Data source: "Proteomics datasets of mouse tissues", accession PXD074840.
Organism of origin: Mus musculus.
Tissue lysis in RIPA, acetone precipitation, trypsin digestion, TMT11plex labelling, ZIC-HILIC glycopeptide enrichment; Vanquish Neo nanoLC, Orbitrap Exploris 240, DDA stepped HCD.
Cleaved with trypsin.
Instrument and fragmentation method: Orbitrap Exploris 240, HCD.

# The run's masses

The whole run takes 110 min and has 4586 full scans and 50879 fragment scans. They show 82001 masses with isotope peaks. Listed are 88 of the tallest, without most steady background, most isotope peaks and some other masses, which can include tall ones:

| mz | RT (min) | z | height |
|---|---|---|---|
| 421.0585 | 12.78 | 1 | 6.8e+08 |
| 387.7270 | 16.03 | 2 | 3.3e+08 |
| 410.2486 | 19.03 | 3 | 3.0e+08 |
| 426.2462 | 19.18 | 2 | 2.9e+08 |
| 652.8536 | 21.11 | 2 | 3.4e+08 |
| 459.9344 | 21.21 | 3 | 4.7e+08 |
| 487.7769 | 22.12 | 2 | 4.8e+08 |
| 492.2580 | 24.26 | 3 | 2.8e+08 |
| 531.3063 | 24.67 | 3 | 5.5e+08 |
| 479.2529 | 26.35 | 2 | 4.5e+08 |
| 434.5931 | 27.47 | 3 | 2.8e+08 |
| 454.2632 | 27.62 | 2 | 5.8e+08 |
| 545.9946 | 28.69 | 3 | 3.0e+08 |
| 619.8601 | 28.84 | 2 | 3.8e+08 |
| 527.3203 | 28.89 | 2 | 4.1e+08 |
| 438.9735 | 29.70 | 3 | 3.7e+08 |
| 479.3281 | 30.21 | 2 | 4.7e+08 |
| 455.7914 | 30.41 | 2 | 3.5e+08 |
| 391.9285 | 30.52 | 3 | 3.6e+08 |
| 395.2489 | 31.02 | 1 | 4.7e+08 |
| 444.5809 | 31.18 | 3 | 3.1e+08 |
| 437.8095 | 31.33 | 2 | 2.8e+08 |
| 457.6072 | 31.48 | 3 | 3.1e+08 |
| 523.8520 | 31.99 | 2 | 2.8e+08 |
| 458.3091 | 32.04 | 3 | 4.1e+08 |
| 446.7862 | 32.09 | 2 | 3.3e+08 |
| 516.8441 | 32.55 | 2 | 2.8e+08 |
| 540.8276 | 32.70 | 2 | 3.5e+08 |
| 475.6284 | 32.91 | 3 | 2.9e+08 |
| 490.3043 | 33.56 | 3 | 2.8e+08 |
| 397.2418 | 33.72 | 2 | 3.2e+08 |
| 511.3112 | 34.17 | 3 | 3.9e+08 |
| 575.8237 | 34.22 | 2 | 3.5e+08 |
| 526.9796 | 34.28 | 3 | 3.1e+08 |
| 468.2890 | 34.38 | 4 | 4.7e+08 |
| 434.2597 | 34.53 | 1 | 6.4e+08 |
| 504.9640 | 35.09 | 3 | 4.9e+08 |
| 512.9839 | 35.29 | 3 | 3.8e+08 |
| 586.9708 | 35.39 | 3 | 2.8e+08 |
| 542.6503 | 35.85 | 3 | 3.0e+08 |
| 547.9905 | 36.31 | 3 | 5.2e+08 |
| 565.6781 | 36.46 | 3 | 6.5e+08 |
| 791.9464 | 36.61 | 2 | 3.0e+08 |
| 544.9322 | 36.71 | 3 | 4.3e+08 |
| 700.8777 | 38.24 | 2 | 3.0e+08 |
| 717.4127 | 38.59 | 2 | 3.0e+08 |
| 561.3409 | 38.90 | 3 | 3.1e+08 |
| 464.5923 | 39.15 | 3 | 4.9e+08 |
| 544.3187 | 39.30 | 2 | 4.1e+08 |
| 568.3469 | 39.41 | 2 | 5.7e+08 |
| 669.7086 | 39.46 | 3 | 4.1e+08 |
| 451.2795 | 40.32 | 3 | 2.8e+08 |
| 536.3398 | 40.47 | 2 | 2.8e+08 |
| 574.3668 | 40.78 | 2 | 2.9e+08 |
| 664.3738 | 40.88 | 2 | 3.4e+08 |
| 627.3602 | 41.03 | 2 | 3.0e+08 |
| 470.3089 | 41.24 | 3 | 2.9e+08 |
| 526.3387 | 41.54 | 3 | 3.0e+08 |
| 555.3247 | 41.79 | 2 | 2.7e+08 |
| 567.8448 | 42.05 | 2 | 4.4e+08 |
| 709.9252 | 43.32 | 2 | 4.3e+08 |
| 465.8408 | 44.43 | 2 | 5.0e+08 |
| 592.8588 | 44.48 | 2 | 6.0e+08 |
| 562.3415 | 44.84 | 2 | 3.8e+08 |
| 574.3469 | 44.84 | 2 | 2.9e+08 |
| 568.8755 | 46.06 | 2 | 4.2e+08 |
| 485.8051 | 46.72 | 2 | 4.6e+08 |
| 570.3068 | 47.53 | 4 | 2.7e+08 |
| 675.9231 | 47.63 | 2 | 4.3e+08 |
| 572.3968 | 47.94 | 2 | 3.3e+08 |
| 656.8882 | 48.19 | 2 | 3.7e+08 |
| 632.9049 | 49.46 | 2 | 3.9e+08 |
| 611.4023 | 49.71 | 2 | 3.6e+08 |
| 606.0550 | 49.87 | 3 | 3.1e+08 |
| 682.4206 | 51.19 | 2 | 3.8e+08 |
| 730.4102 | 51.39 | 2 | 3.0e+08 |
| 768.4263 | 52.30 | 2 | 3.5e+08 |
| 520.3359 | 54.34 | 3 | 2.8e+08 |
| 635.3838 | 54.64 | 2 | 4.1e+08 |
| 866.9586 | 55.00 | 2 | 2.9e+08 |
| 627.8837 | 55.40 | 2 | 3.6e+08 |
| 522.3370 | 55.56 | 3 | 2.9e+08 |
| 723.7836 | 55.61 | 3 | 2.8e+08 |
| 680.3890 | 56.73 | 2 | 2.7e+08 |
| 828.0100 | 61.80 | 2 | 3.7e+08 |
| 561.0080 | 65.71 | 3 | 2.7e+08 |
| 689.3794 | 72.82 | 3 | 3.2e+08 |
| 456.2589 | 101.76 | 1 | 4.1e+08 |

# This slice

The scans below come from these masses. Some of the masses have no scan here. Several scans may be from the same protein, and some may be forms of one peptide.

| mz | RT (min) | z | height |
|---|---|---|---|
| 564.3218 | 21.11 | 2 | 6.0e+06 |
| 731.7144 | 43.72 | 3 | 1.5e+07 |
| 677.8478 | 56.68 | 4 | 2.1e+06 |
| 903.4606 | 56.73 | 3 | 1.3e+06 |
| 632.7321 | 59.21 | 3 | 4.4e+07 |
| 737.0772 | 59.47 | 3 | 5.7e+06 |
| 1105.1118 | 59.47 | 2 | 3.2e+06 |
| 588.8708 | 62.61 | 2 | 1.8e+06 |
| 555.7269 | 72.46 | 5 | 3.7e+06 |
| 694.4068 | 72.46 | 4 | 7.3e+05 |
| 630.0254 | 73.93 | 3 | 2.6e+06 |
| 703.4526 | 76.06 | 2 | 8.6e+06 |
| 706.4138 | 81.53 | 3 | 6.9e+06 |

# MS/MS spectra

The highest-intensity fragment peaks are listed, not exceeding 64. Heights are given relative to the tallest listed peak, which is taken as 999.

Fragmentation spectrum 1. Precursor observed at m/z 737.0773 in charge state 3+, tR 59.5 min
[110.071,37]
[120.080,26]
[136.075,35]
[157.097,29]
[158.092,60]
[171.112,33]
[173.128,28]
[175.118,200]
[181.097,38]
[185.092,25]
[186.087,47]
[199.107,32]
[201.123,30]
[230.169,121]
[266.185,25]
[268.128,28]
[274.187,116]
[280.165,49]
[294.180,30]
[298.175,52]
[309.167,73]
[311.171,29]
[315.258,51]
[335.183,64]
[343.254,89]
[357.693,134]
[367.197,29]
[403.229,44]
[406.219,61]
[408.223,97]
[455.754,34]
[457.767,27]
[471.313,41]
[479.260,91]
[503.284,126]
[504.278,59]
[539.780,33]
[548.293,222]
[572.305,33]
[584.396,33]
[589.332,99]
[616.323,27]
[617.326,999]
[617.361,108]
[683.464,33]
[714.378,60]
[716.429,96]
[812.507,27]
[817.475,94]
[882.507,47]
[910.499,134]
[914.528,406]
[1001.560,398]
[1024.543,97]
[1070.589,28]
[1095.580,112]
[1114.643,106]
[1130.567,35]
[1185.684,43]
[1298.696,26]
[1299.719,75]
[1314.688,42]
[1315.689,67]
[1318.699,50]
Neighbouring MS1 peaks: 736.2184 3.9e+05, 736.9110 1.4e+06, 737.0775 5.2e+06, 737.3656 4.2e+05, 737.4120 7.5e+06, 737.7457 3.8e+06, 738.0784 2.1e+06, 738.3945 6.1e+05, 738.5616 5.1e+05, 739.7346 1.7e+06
Match: [+229.1629]-LC[+57.0215]NPPVNAISPTVITEVR, probability 99%
Annotation:
m/z 617.326: b3
m/z 914.528: y8
m/z 1001.560: y9
m/z 175.118: y1
m/z 910.499: b6
m/z 503.284: b2
m/z 230.169: cleaved tag
m/z 274.187: y2
m/z 1095.580: b8
m/z 617.361: y5
m/z 1114.643: y10
m/z 589.332: a3
m/z 1024.543: b7
m/z 408.223: internal NPPV
m/z 716.429: y6
m/z 817.475: y7
m/z 479.260: internal PPVNA
m/z 343.254: b1
m/z 1299.719: y12
m/z 714.378: b4
m/z 158.092: y1-NH3
m/z 504.278: y4
m/z 298.175: internal ISP
m/z 315.258: a1
m/z 280.165: internal ISP-H2O
m/z 186.087: internal NA
m/z 882.507: a6
m/z 403.229: y3
m/z 1185.684: y11
m/z 181.097: internal PT-H2O
m/z 171.112: internal PT-CO
m/z 199.107: internal PT
m/z 201.123: internal IS
m/z 294.180: internal PPV
m/z 311.171: internal PVN
m/z 157.097: internal SP-CO
m/z 173.128: internal IS-CO
m/z 457.767: y8++
m/z 185.092: internal SP

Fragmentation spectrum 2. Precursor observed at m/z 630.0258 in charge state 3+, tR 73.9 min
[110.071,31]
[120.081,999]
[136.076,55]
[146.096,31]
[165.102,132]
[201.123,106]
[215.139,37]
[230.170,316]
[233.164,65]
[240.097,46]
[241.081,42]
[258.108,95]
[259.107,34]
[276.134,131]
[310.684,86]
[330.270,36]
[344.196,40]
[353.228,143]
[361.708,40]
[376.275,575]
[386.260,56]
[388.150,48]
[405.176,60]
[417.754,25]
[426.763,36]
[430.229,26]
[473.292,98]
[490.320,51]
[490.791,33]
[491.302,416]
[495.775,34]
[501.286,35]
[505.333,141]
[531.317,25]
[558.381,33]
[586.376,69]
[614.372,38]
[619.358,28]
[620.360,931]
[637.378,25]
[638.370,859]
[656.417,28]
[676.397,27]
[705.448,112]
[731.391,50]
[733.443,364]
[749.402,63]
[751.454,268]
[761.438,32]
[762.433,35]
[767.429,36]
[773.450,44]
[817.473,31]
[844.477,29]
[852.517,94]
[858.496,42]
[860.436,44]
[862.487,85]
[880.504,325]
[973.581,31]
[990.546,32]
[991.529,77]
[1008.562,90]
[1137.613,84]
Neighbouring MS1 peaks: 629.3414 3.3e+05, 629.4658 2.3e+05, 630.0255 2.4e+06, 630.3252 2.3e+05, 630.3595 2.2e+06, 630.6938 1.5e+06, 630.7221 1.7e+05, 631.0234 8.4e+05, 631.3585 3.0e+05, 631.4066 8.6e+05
Match: FK[+229.1629]DIFQEIFDK[+229.1629], probability 99%
Annotation:
m/z 120.081: Imm-F
m/z 620.360: b3
m/z 638.370: y3
m/z 376.275: y1
m/z 491.302: y2
m/z 733.443: b4
m/z 880.504: b5
m/z 230.170: cleaved tag
m/z 751.454: y4
m/z 505.333: b2
m/z 276.134: internal FQ
m/z 705.448: a4
m/z 473.292: y2-H2O
m/z 258.108: internal QE
m/z 852.517: a5
m/z 1008.562: b6
m/z 310.684: b3++
m/z 1137.613: b7
m/z 586.376: internal K[+229.1629]DI
m/z 405.176: internal FQE
m/z 240.097: internal QE-H2O

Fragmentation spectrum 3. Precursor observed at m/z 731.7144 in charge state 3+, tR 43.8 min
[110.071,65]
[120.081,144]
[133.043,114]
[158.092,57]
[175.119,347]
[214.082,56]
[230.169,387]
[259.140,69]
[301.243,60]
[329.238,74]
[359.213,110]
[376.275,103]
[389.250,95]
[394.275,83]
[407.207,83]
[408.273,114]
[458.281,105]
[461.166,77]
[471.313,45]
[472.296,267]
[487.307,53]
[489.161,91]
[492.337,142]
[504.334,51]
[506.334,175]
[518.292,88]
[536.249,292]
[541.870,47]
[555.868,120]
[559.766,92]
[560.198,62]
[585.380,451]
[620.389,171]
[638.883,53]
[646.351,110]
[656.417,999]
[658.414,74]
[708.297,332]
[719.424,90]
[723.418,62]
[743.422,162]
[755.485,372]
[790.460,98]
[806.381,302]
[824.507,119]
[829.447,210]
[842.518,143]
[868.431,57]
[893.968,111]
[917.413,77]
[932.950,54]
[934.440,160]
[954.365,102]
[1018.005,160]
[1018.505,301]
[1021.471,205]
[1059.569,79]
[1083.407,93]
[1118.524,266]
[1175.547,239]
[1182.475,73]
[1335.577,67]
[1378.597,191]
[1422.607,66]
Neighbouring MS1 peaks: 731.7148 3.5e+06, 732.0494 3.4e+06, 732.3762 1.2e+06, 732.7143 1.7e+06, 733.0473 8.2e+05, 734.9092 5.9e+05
Match: [+229.1629]-VEK[+229.1629]PVVEMDGDEMTR, probability 99%
Annotation:
m/z 230.169: cleaved tag
m/z 175.119: y1
m/z 708.297: y6
m/z 536.249: y4
m/z 829.447: b11++
m/z 1378.597: y12
m/z 506.334: b5++
m/z 620.389: b7++
m/z 743.422: b9++
m/z 555.868: b6++
m/z 408.273: b3++
m/z 893.968: b12++
m/z 458.281: b2
m/z 954.365: y8
m/z 1083.407: y9
m/z 407.207: y3
m/z 329.238: b1
m/z 1182.475: y10
m/z 259.140: y2-NH3
m/z 301.243: a1
m/z 868.431: y13++
m/z 158.092: y1-NH3
m/z 932.950: y14++

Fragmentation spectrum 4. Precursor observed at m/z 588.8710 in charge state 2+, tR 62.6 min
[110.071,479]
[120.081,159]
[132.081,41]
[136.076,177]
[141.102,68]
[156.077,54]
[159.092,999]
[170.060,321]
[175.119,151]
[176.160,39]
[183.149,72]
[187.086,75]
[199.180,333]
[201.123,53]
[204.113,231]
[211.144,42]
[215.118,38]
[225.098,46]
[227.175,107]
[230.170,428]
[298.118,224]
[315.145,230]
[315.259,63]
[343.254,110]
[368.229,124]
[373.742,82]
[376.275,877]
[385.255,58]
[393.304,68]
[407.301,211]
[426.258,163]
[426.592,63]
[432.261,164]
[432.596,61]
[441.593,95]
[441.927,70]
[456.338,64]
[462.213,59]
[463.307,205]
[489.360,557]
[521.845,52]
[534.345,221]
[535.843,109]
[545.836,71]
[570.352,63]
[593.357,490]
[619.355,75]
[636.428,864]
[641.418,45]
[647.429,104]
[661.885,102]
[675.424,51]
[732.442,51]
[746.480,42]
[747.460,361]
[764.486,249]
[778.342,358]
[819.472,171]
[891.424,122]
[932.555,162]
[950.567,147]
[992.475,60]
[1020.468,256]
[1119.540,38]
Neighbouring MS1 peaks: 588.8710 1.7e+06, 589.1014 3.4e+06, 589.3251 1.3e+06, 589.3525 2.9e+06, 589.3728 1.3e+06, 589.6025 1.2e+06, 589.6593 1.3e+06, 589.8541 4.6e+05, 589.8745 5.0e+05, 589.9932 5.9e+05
Match: IIWQFIK[+229.1629], probability 99%
Annotation:
m/z 159.092: Imm-W
m/z 376.275: y1
m/z 636.428: y3
m/z 489.360: y2
m/z 230.170: cleaved tag
m/z 747.460: y4-NH3
m/z 199.180: a2
m/z 764.486: y4
m/z 315.145: internal WQ
m/z 120.081: Imm-F
m/z 950.567: y5
m/z 227.175: b2
m/z 462.213: internal WQF
m/z 746.480: y4-H2O

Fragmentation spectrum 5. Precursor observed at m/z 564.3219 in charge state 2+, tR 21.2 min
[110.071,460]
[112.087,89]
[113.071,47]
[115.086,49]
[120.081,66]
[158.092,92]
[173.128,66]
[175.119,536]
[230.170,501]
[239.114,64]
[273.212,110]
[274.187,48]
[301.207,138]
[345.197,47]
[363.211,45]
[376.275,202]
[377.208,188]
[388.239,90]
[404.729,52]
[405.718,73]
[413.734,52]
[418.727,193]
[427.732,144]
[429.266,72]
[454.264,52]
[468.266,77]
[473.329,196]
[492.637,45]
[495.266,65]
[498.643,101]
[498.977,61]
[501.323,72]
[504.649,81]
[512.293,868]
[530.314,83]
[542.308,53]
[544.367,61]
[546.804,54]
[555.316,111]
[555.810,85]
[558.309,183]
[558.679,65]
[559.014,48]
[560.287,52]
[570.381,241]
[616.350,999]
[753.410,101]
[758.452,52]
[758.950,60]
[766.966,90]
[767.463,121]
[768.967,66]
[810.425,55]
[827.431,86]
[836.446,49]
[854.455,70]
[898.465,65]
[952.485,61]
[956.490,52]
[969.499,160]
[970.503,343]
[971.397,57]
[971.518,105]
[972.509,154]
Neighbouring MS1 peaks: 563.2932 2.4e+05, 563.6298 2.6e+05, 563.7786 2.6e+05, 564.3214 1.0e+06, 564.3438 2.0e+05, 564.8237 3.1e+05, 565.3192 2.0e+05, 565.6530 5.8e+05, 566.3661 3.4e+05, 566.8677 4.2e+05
Match: [+229.1629]-ASLDHTVR, probability 99%
Annotation:
m/z 616.350: b4
m/z 512.293: y4
m/z 175.119: y1
m/z 230.170: cleaved tag
m/z 110.071: Imm-H
m/z 473.329: a3
m/z 418.727: b6-H2O++
m/z 377.208: b5++
m/z 427.732: b6++
m/z 301.207: b1
m/z 555.316: parent-H2O++
m/z 273.212: a1
m/z 753.410: b5
m/z 158.092: y1-NH3
m/z 388.239: b2
m/z 112.087: Imm-R-NH3
m/z 827.431: y7
m/z 555.810: parent-NH3++
m/z 501.323: b3
m/z 854.455: b6
m/z 495.266: y4-NH3
m/z 239.114: internal HT
m/z 836.446: b6-H2O
m/z 274.187: y2

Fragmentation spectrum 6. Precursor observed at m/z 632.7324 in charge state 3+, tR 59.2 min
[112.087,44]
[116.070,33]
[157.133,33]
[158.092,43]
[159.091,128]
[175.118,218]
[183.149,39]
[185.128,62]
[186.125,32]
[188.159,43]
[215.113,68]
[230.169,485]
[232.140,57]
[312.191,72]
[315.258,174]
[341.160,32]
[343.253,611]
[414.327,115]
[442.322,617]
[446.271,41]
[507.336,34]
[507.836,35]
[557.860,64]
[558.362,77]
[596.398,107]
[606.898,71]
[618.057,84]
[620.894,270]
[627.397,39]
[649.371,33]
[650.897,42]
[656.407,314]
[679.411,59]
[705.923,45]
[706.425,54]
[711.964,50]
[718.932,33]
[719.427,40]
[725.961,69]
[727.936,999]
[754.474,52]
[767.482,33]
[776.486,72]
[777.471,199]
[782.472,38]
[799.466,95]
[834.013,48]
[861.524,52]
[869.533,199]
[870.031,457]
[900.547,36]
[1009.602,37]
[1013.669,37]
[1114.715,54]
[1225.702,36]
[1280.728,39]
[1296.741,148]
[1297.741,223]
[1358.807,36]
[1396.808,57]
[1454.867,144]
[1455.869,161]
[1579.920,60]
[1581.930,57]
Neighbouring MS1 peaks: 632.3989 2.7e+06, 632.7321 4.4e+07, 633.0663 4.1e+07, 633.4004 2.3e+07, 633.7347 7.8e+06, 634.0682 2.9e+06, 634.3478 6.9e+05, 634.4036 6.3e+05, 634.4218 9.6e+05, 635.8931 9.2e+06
Match: [+229.1629]-LVPGWTK[+229.1629]PITIGR, probability 99%
Annotation:
m/z 727.936: y11++
m/z 442.322: b2
m/z 343.253: b1
m/z 230.169: cleaved tag
m/z 656.407: y6
m/z 620.894: b7++
m/z 175.118: y1
m/z 777.471: y12++
m/z 315.258: a1
m/z 1455.869: y11 isotope
m/z 1454.867: y11
m/z 159.091: Imm-W
m/z 414.327: a2
m/z 596.398: b4
m/z 799.466: internal PGWTK[+229.1629]
m/z 558.362: y8++ isotope
m/z 312.191: internal PIT
m/z 776.486: b10++
m/z 725.961: b9++
m/z 215.113: y2-NH3
m/z 557.860: y8++
m/z 679.411: y10++
m/z 232.140: y2
m/z 1114.715: y8
m/z 112.087: Imm-R-NH3
m/z 158.092: y1-NH3
m/z 650.897: y9++
m/z 446.271: y4
m/z 719.427: y11-NH3++
m/z 782.472: b5
m/z 1013.669: y7
m/z 507.836: y7++ isotope
m/z 507.336: y7++
m/z 718.932: y11-H2O++
m/z 767.482: b10-H2O++
m/z 341.160: internal PGW

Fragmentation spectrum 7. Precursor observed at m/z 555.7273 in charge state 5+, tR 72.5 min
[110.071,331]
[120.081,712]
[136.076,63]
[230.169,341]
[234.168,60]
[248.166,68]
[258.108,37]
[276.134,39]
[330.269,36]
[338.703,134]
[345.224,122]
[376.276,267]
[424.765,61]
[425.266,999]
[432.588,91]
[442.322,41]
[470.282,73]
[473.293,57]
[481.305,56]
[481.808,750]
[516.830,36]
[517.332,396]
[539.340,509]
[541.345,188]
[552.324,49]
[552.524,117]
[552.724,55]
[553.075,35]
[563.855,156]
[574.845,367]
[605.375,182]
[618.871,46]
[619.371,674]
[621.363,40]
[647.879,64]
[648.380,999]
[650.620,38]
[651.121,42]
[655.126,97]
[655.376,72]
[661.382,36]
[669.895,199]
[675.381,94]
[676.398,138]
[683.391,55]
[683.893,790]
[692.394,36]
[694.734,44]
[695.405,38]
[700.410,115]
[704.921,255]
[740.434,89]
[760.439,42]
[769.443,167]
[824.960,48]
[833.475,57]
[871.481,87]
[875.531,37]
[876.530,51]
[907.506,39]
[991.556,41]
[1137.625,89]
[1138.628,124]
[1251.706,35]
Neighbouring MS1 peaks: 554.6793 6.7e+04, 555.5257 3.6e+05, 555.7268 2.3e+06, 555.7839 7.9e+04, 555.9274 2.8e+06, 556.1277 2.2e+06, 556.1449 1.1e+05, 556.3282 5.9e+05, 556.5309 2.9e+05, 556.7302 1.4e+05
Match: [+229.1629]-FK[+229.1629]DIFQEIFDK[+229.1629]HYK[+229.1629], probability 99%
Annotation:
m/z 425.266: b3++
m/z 648.380: y6++
m/z 683.893: b7++
m/z 481.808: b4++
m/z 120.081: Imm-F
m/z 619.371: b6++
m/z 539.340: y2
m/z 517.332: y4++
m/z 574.845: y5++
m/z 230.169: cleaved tag
m/z 110.071: Imm-H
m/z 376.276: y1
m/z 704.921: y7++
m/z 769.443: y8++
m/z 676.398: y3
m/z 338.703: y3++
m/z 345.224: y4+++
m/z 552.524: parent-NH3^5 isotope
m/z 700.410: b11+++
m/z 675.381: b7-NH3++
m/z 432.588: y6+++
m/z 740.434: b8++
m/z 871.481: b10++
m/z 470.282: y7+++
m/z 136.076: Imm-Y
m/z 833.475: y9++
m/z 473.293: b4-NH3++
m/z 552.724: parent-NH3^5 2nd isotope
m/z 552.324: parent-NH3^5
m/z 824.960: y9-NH3++
m/z 760.439: y8-H2O++
m/z 276.134: internal FQ
m/z 258.108: internal QE

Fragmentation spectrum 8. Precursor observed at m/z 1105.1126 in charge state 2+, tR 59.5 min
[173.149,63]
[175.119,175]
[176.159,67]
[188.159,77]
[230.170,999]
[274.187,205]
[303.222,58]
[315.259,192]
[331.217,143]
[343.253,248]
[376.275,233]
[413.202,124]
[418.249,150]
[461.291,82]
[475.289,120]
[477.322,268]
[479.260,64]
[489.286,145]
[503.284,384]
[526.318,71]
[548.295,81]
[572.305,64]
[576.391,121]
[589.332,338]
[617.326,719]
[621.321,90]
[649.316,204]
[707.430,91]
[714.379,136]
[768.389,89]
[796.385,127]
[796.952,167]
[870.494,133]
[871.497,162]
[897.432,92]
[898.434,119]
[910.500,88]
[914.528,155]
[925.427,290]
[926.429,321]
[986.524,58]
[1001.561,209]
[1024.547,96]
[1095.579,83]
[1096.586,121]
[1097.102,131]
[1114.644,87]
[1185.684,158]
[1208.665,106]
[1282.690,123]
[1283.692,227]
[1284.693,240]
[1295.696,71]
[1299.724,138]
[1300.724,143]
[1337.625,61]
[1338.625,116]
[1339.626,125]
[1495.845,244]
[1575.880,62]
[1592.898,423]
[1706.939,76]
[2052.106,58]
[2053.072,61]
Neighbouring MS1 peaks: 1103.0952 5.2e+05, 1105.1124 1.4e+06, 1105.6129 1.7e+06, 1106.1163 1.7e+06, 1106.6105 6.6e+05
The same neutral mass as scan 1, in a different charge state and at about the same time. Recurring here: that scan's b8, y1, y2, y8, y9, y10, y11 and y12.
Match: [+229.1629]-LC[+57.0215]NPPVNAISPTVITEVR, probability 99%
Annotation:
m/z 230.170: cleaved tag
m/z 617.326: b3
m/z 503.284: b2
m/z 589.332: a3
m/z 343.253: b1
m/z 1495.845: y14
m/z 1001.561: y9
m/z 274.187: y2
m/z 315.259: a1
m/z 175.119: y1
m/z 796.952: y15++
m/z 1185.684: y11
m/z 914.528: y8
m/z 1300.724: y12 isotope
m/z 1299.724: y12
m/z 714.379: b4
m/z 1282.690: y12-NH3
m/z 475.289: a2
m/z 1208.665: b9
m/z 1024.547: b7
m/z 910.500: b6
m/z 1114.644: y10
m/z 1095.579: b8
m/z 1706.939: y16
m/z 1295.696: b10
m/z 479.260: internal PPVNA
m/z 1575.880: y15-NH3
Likely also present: [+229.1629]-TSAC[+57.0215]FEPSLDYMVTK[+229.1629] [z=2] - y1 376.275, b2 418.249, y2 477.322, b3 489.286, y3 576.391, b4 649.316, y4 707.430, b5 796.385, y5 870.494, b6 925.427, b10 1337.625

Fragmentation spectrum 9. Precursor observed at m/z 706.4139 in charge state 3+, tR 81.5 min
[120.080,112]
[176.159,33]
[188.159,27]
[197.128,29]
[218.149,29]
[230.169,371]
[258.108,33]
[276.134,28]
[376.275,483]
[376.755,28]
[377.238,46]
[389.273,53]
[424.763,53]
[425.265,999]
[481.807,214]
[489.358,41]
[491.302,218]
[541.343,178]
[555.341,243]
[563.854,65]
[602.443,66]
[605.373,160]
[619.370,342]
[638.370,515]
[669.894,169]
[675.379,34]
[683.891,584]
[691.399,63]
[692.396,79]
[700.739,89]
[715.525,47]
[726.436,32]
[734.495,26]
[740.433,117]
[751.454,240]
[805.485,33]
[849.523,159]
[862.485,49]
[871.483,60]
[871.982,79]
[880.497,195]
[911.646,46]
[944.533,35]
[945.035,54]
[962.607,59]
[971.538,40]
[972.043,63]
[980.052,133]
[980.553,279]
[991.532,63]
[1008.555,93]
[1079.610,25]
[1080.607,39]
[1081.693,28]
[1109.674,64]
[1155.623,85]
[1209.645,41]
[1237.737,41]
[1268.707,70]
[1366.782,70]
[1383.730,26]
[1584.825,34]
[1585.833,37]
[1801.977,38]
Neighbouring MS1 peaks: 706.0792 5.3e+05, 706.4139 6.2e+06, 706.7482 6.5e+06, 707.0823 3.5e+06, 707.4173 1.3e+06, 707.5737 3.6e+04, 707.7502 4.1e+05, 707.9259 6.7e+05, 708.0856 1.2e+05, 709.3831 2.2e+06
Compared with scan 2, the neutral mass is about 229.16 Da heavier. The peaks in common include scan 2's y1, y2, y3 and y4. Shifted by that mass, divided by the ion's charge: that scan's b2 to 734.495, b3 to 849.523, b3++ to 425.265, b4 to 962.607, b5 to 1109.674.
Match: [+229.1629]-FK[+229.1629]DIFQEIFDK[+229.1629], probability 99%
Annotation:
m/z 425.265: b3++
m/z 683.891: b7++
m/z 638.370: y3
m/z 376.275: y1
m/z 230.169: cleaved tag
m/z 619.370: b6++
m/z 555.341: b5++
m/z 751.454: y4
m/z 491.302: y2
m/z 481.807: b4++
m/z 880.497: y5
m/z 849.523: b3
m/z 740.433: b8++
m/z 120.080: Imm-F
m/z 1008.555: y6
m/z 700.739: parent-NH3+++
m/z 1155.623: y7
m/z 871.982: b10++ isotope
m/z 1268.707: y8
m/z 1366.782: b7
m/z 1109.674: b5
m/z 991.532: y6-NH3
m/z 871.483: b10++
m/z 962.607: b4
m/z 862.485: y5-H2O
m/z 377.238: b1
m/z 1237.737: b6
m/z 675.379: b7-NH3++
m/z 258.108: internal QE
m/z 276.134: internal FQ
m/z 1383.730: y9
m/z 734.495: b2

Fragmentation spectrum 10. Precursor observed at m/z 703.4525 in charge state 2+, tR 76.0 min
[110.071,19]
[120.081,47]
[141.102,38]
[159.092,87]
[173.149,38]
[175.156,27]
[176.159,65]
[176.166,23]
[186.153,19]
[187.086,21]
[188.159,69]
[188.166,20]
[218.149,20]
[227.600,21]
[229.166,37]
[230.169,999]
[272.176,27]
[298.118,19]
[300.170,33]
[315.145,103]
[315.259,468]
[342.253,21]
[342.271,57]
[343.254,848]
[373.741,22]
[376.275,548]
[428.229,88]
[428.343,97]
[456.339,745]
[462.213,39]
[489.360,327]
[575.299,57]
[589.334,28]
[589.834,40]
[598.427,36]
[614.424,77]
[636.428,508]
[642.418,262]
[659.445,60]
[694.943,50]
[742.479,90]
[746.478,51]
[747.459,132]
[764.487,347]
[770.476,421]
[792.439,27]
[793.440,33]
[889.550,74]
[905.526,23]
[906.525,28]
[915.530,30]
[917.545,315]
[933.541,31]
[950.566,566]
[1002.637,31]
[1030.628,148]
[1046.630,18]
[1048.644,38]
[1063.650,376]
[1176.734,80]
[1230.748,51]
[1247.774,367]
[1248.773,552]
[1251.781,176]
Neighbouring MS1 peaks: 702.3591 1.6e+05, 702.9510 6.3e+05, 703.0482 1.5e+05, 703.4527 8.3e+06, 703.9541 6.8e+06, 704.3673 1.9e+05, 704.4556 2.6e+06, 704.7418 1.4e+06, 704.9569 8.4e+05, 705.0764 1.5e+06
Relative to scan 4, the neutral mass is about 229.16 Da heavier. Recurring here: scan 4's y1, y2, y3, y4 and y5. Shifted by that mass: that scan's b2 to 456.339.
Match: [+229.1629]-IIWQFIK[+229.1629], probability 99%
Annotation:
m/z 230.169: cleaved tag
m/z 343.254: b1
m/z 456.339: b2
m/z 950.566: y5
m/z 376.275: y1
m/z 636.428: y3
m/z 315.259: a1
m/z 770.476: b4
m/z 1063.650: y6
m/z 764.487: y4
m/z 489.360: y2
m/z 917.545: b5
m/z 642.418: b3
m/z 1030.628: b6
m/z 747.459: y4-NH3
m/z 315.145: internal WQ
m/z 428.343: a2
m/z 742.479: a4
m/z 428.229: internal IWQ
m/z 159.092: Imm-W
m/z 614.424: a3
m/z 889.550: a5
m/z 575.299: internal IWQF
m/z 746.478: y4-H2O
m/z 694.943: parent-NH3++
m/z 120.081: Imm-F
m/z 462.213: internal WQF
m/z 300.170: internal IW
m/z 1002.637: a6
m/z 933.541: y5-NH3
m/z 272.176: internal IW-CO
m/z 1046.630: y6-NH3

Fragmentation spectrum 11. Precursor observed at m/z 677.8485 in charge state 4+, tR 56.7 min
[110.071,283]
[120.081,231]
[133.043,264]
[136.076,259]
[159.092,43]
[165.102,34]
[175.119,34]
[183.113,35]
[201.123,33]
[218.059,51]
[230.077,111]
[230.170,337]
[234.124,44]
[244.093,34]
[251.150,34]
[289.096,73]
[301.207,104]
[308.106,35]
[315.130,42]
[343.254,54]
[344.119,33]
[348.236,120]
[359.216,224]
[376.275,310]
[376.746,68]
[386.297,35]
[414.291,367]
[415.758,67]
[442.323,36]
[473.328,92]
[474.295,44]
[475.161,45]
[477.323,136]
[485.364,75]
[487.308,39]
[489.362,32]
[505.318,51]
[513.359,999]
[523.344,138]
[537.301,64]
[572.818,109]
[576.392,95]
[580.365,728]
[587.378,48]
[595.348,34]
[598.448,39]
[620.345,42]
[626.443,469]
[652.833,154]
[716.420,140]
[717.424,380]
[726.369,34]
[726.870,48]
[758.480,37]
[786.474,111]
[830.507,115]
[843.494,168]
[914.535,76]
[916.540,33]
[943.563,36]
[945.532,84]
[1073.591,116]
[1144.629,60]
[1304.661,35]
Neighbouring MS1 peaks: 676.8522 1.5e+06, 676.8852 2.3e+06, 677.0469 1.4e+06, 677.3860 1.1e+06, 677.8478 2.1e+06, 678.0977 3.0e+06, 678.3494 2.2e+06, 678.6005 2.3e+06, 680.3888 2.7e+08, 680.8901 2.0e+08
Match: [+229.1629]-AIVIC[+57.0215]GANDNFC[+57.0215]AGADIHGFK[+229.1629], probability 99%
Annotation:
m/z 513.359: b3
m/z 580.365: y3
m/z 626.443: b4
m/z 717.424: y4
m/z 414.291: b2
m/z 230.170: cleaved tag
m/z 376.275: y1
m/z 110.071: Imm-H
m/z 133.043: Imm-C(cam)
m/z 120.081: Imm-F
m/z 359.216: y4++
m/z 843.494: b6
m/z 652.833: y10++
m/z 523.344: y2
m/z 1073.591: y8
m/z 830.507: y5
m/z 230.077: internal ND
m/z 786.474: b5
m/z 572.818: y9++
m/z 301.207: b1
m/z 945.532: y6
m/z 914.535: b7
m/z 485.364: a3
m/z 289.096: internal C[+57.0215]GA
m/z 415.758: y5++
m/z 537.301: y8++
m/z 1144.629: y9
m/z 218.059: internal C[+57.0215]G
m/z 726.870: y11++ isotope
m/z 315.130: internal AGAD
m/z 598.448: a4
m/z 758.480: a5
m/z 308.106: internal FC[+57.0215]
m/z 386.297: a2
m/z 1304.661: y10
m/z 251.150: internal IH
m/z 726.369: y11++
m/z 244.093: internal GAD
m/z 344.119: internal NDN

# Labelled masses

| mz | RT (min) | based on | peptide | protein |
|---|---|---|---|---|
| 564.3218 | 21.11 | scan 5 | [+229.1629]-ASLDHTVR | Ehhadh |
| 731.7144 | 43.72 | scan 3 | [+229.1629]-VEK[+229.1629]PVVEMDGDEMTR | Idh2 |
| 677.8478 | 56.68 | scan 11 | [+229.1629]-AIVIC[+57.0215]GANDNFC[+57.0215]AGADIHGFK[+229.1629] | Ehhadh |
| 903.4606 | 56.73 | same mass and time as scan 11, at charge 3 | [+229.1629]-AIVIC[+57.0215]GANDNFC[+57.0215]AGADIHGFK[+229.1629] | Ehhadh |
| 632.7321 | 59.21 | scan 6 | [+229.1629]-LVPGWTK[+229.1629]PITIGR | Idh2 |
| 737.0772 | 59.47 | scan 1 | [+229.1629]-LC[+57.0215]NPPVNAISPTVITEVR | Ehhadh |
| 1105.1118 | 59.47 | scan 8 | [+229.1629]-LC[+57.0215]NPPVNAISPTVITEVR | Ehhadh |
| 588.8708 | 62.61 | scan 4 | IIWQFIK[+229.1629] | Idh2 (or a close relative) |
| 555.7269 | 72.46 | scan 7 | [+229.1629]-FK[+229.1629]DIFQEIFDK[+229.1629]HYK[+229.1629] | Idh2 |
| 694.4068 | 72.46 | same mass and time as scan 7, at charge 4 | [+229.1629]-FK[+229.1629]DIFQEIFDK[+229.1629]HYK[+229.1629] | Idh2 |
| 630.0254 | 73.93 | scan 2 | FK[+229.1629]DIFQEIFDK[+229.1629] | Idh2 |
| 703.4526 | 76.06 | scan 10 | [+229.1629]-IIWQFIK[+229.1629] | Idh2 (or a close relative) |
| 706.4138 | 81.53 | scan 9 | [+229.1629]-FK[+229.1629]DIFQEIFDK[+229.1629] | Idh2 |

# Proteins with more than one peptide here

- Scans 1, 5, 8 and 11: 3 peptides of Peroxisomal bifunctional enzyme (Ehhadh, Q9DBM2). These scans cover residues 16-33 and 39-67 of its 718 residues.
- Scans 2, 3, 4, 6, 7, 9 and 10: 5 peptides of Isocitrate dehydrogenase [NADP], mitochondrial (Idh2, P54071). These scans cover residues 46-67, 160-172 and 262-275 of its 452 residues. 1 of the peptides could also come from a close relative.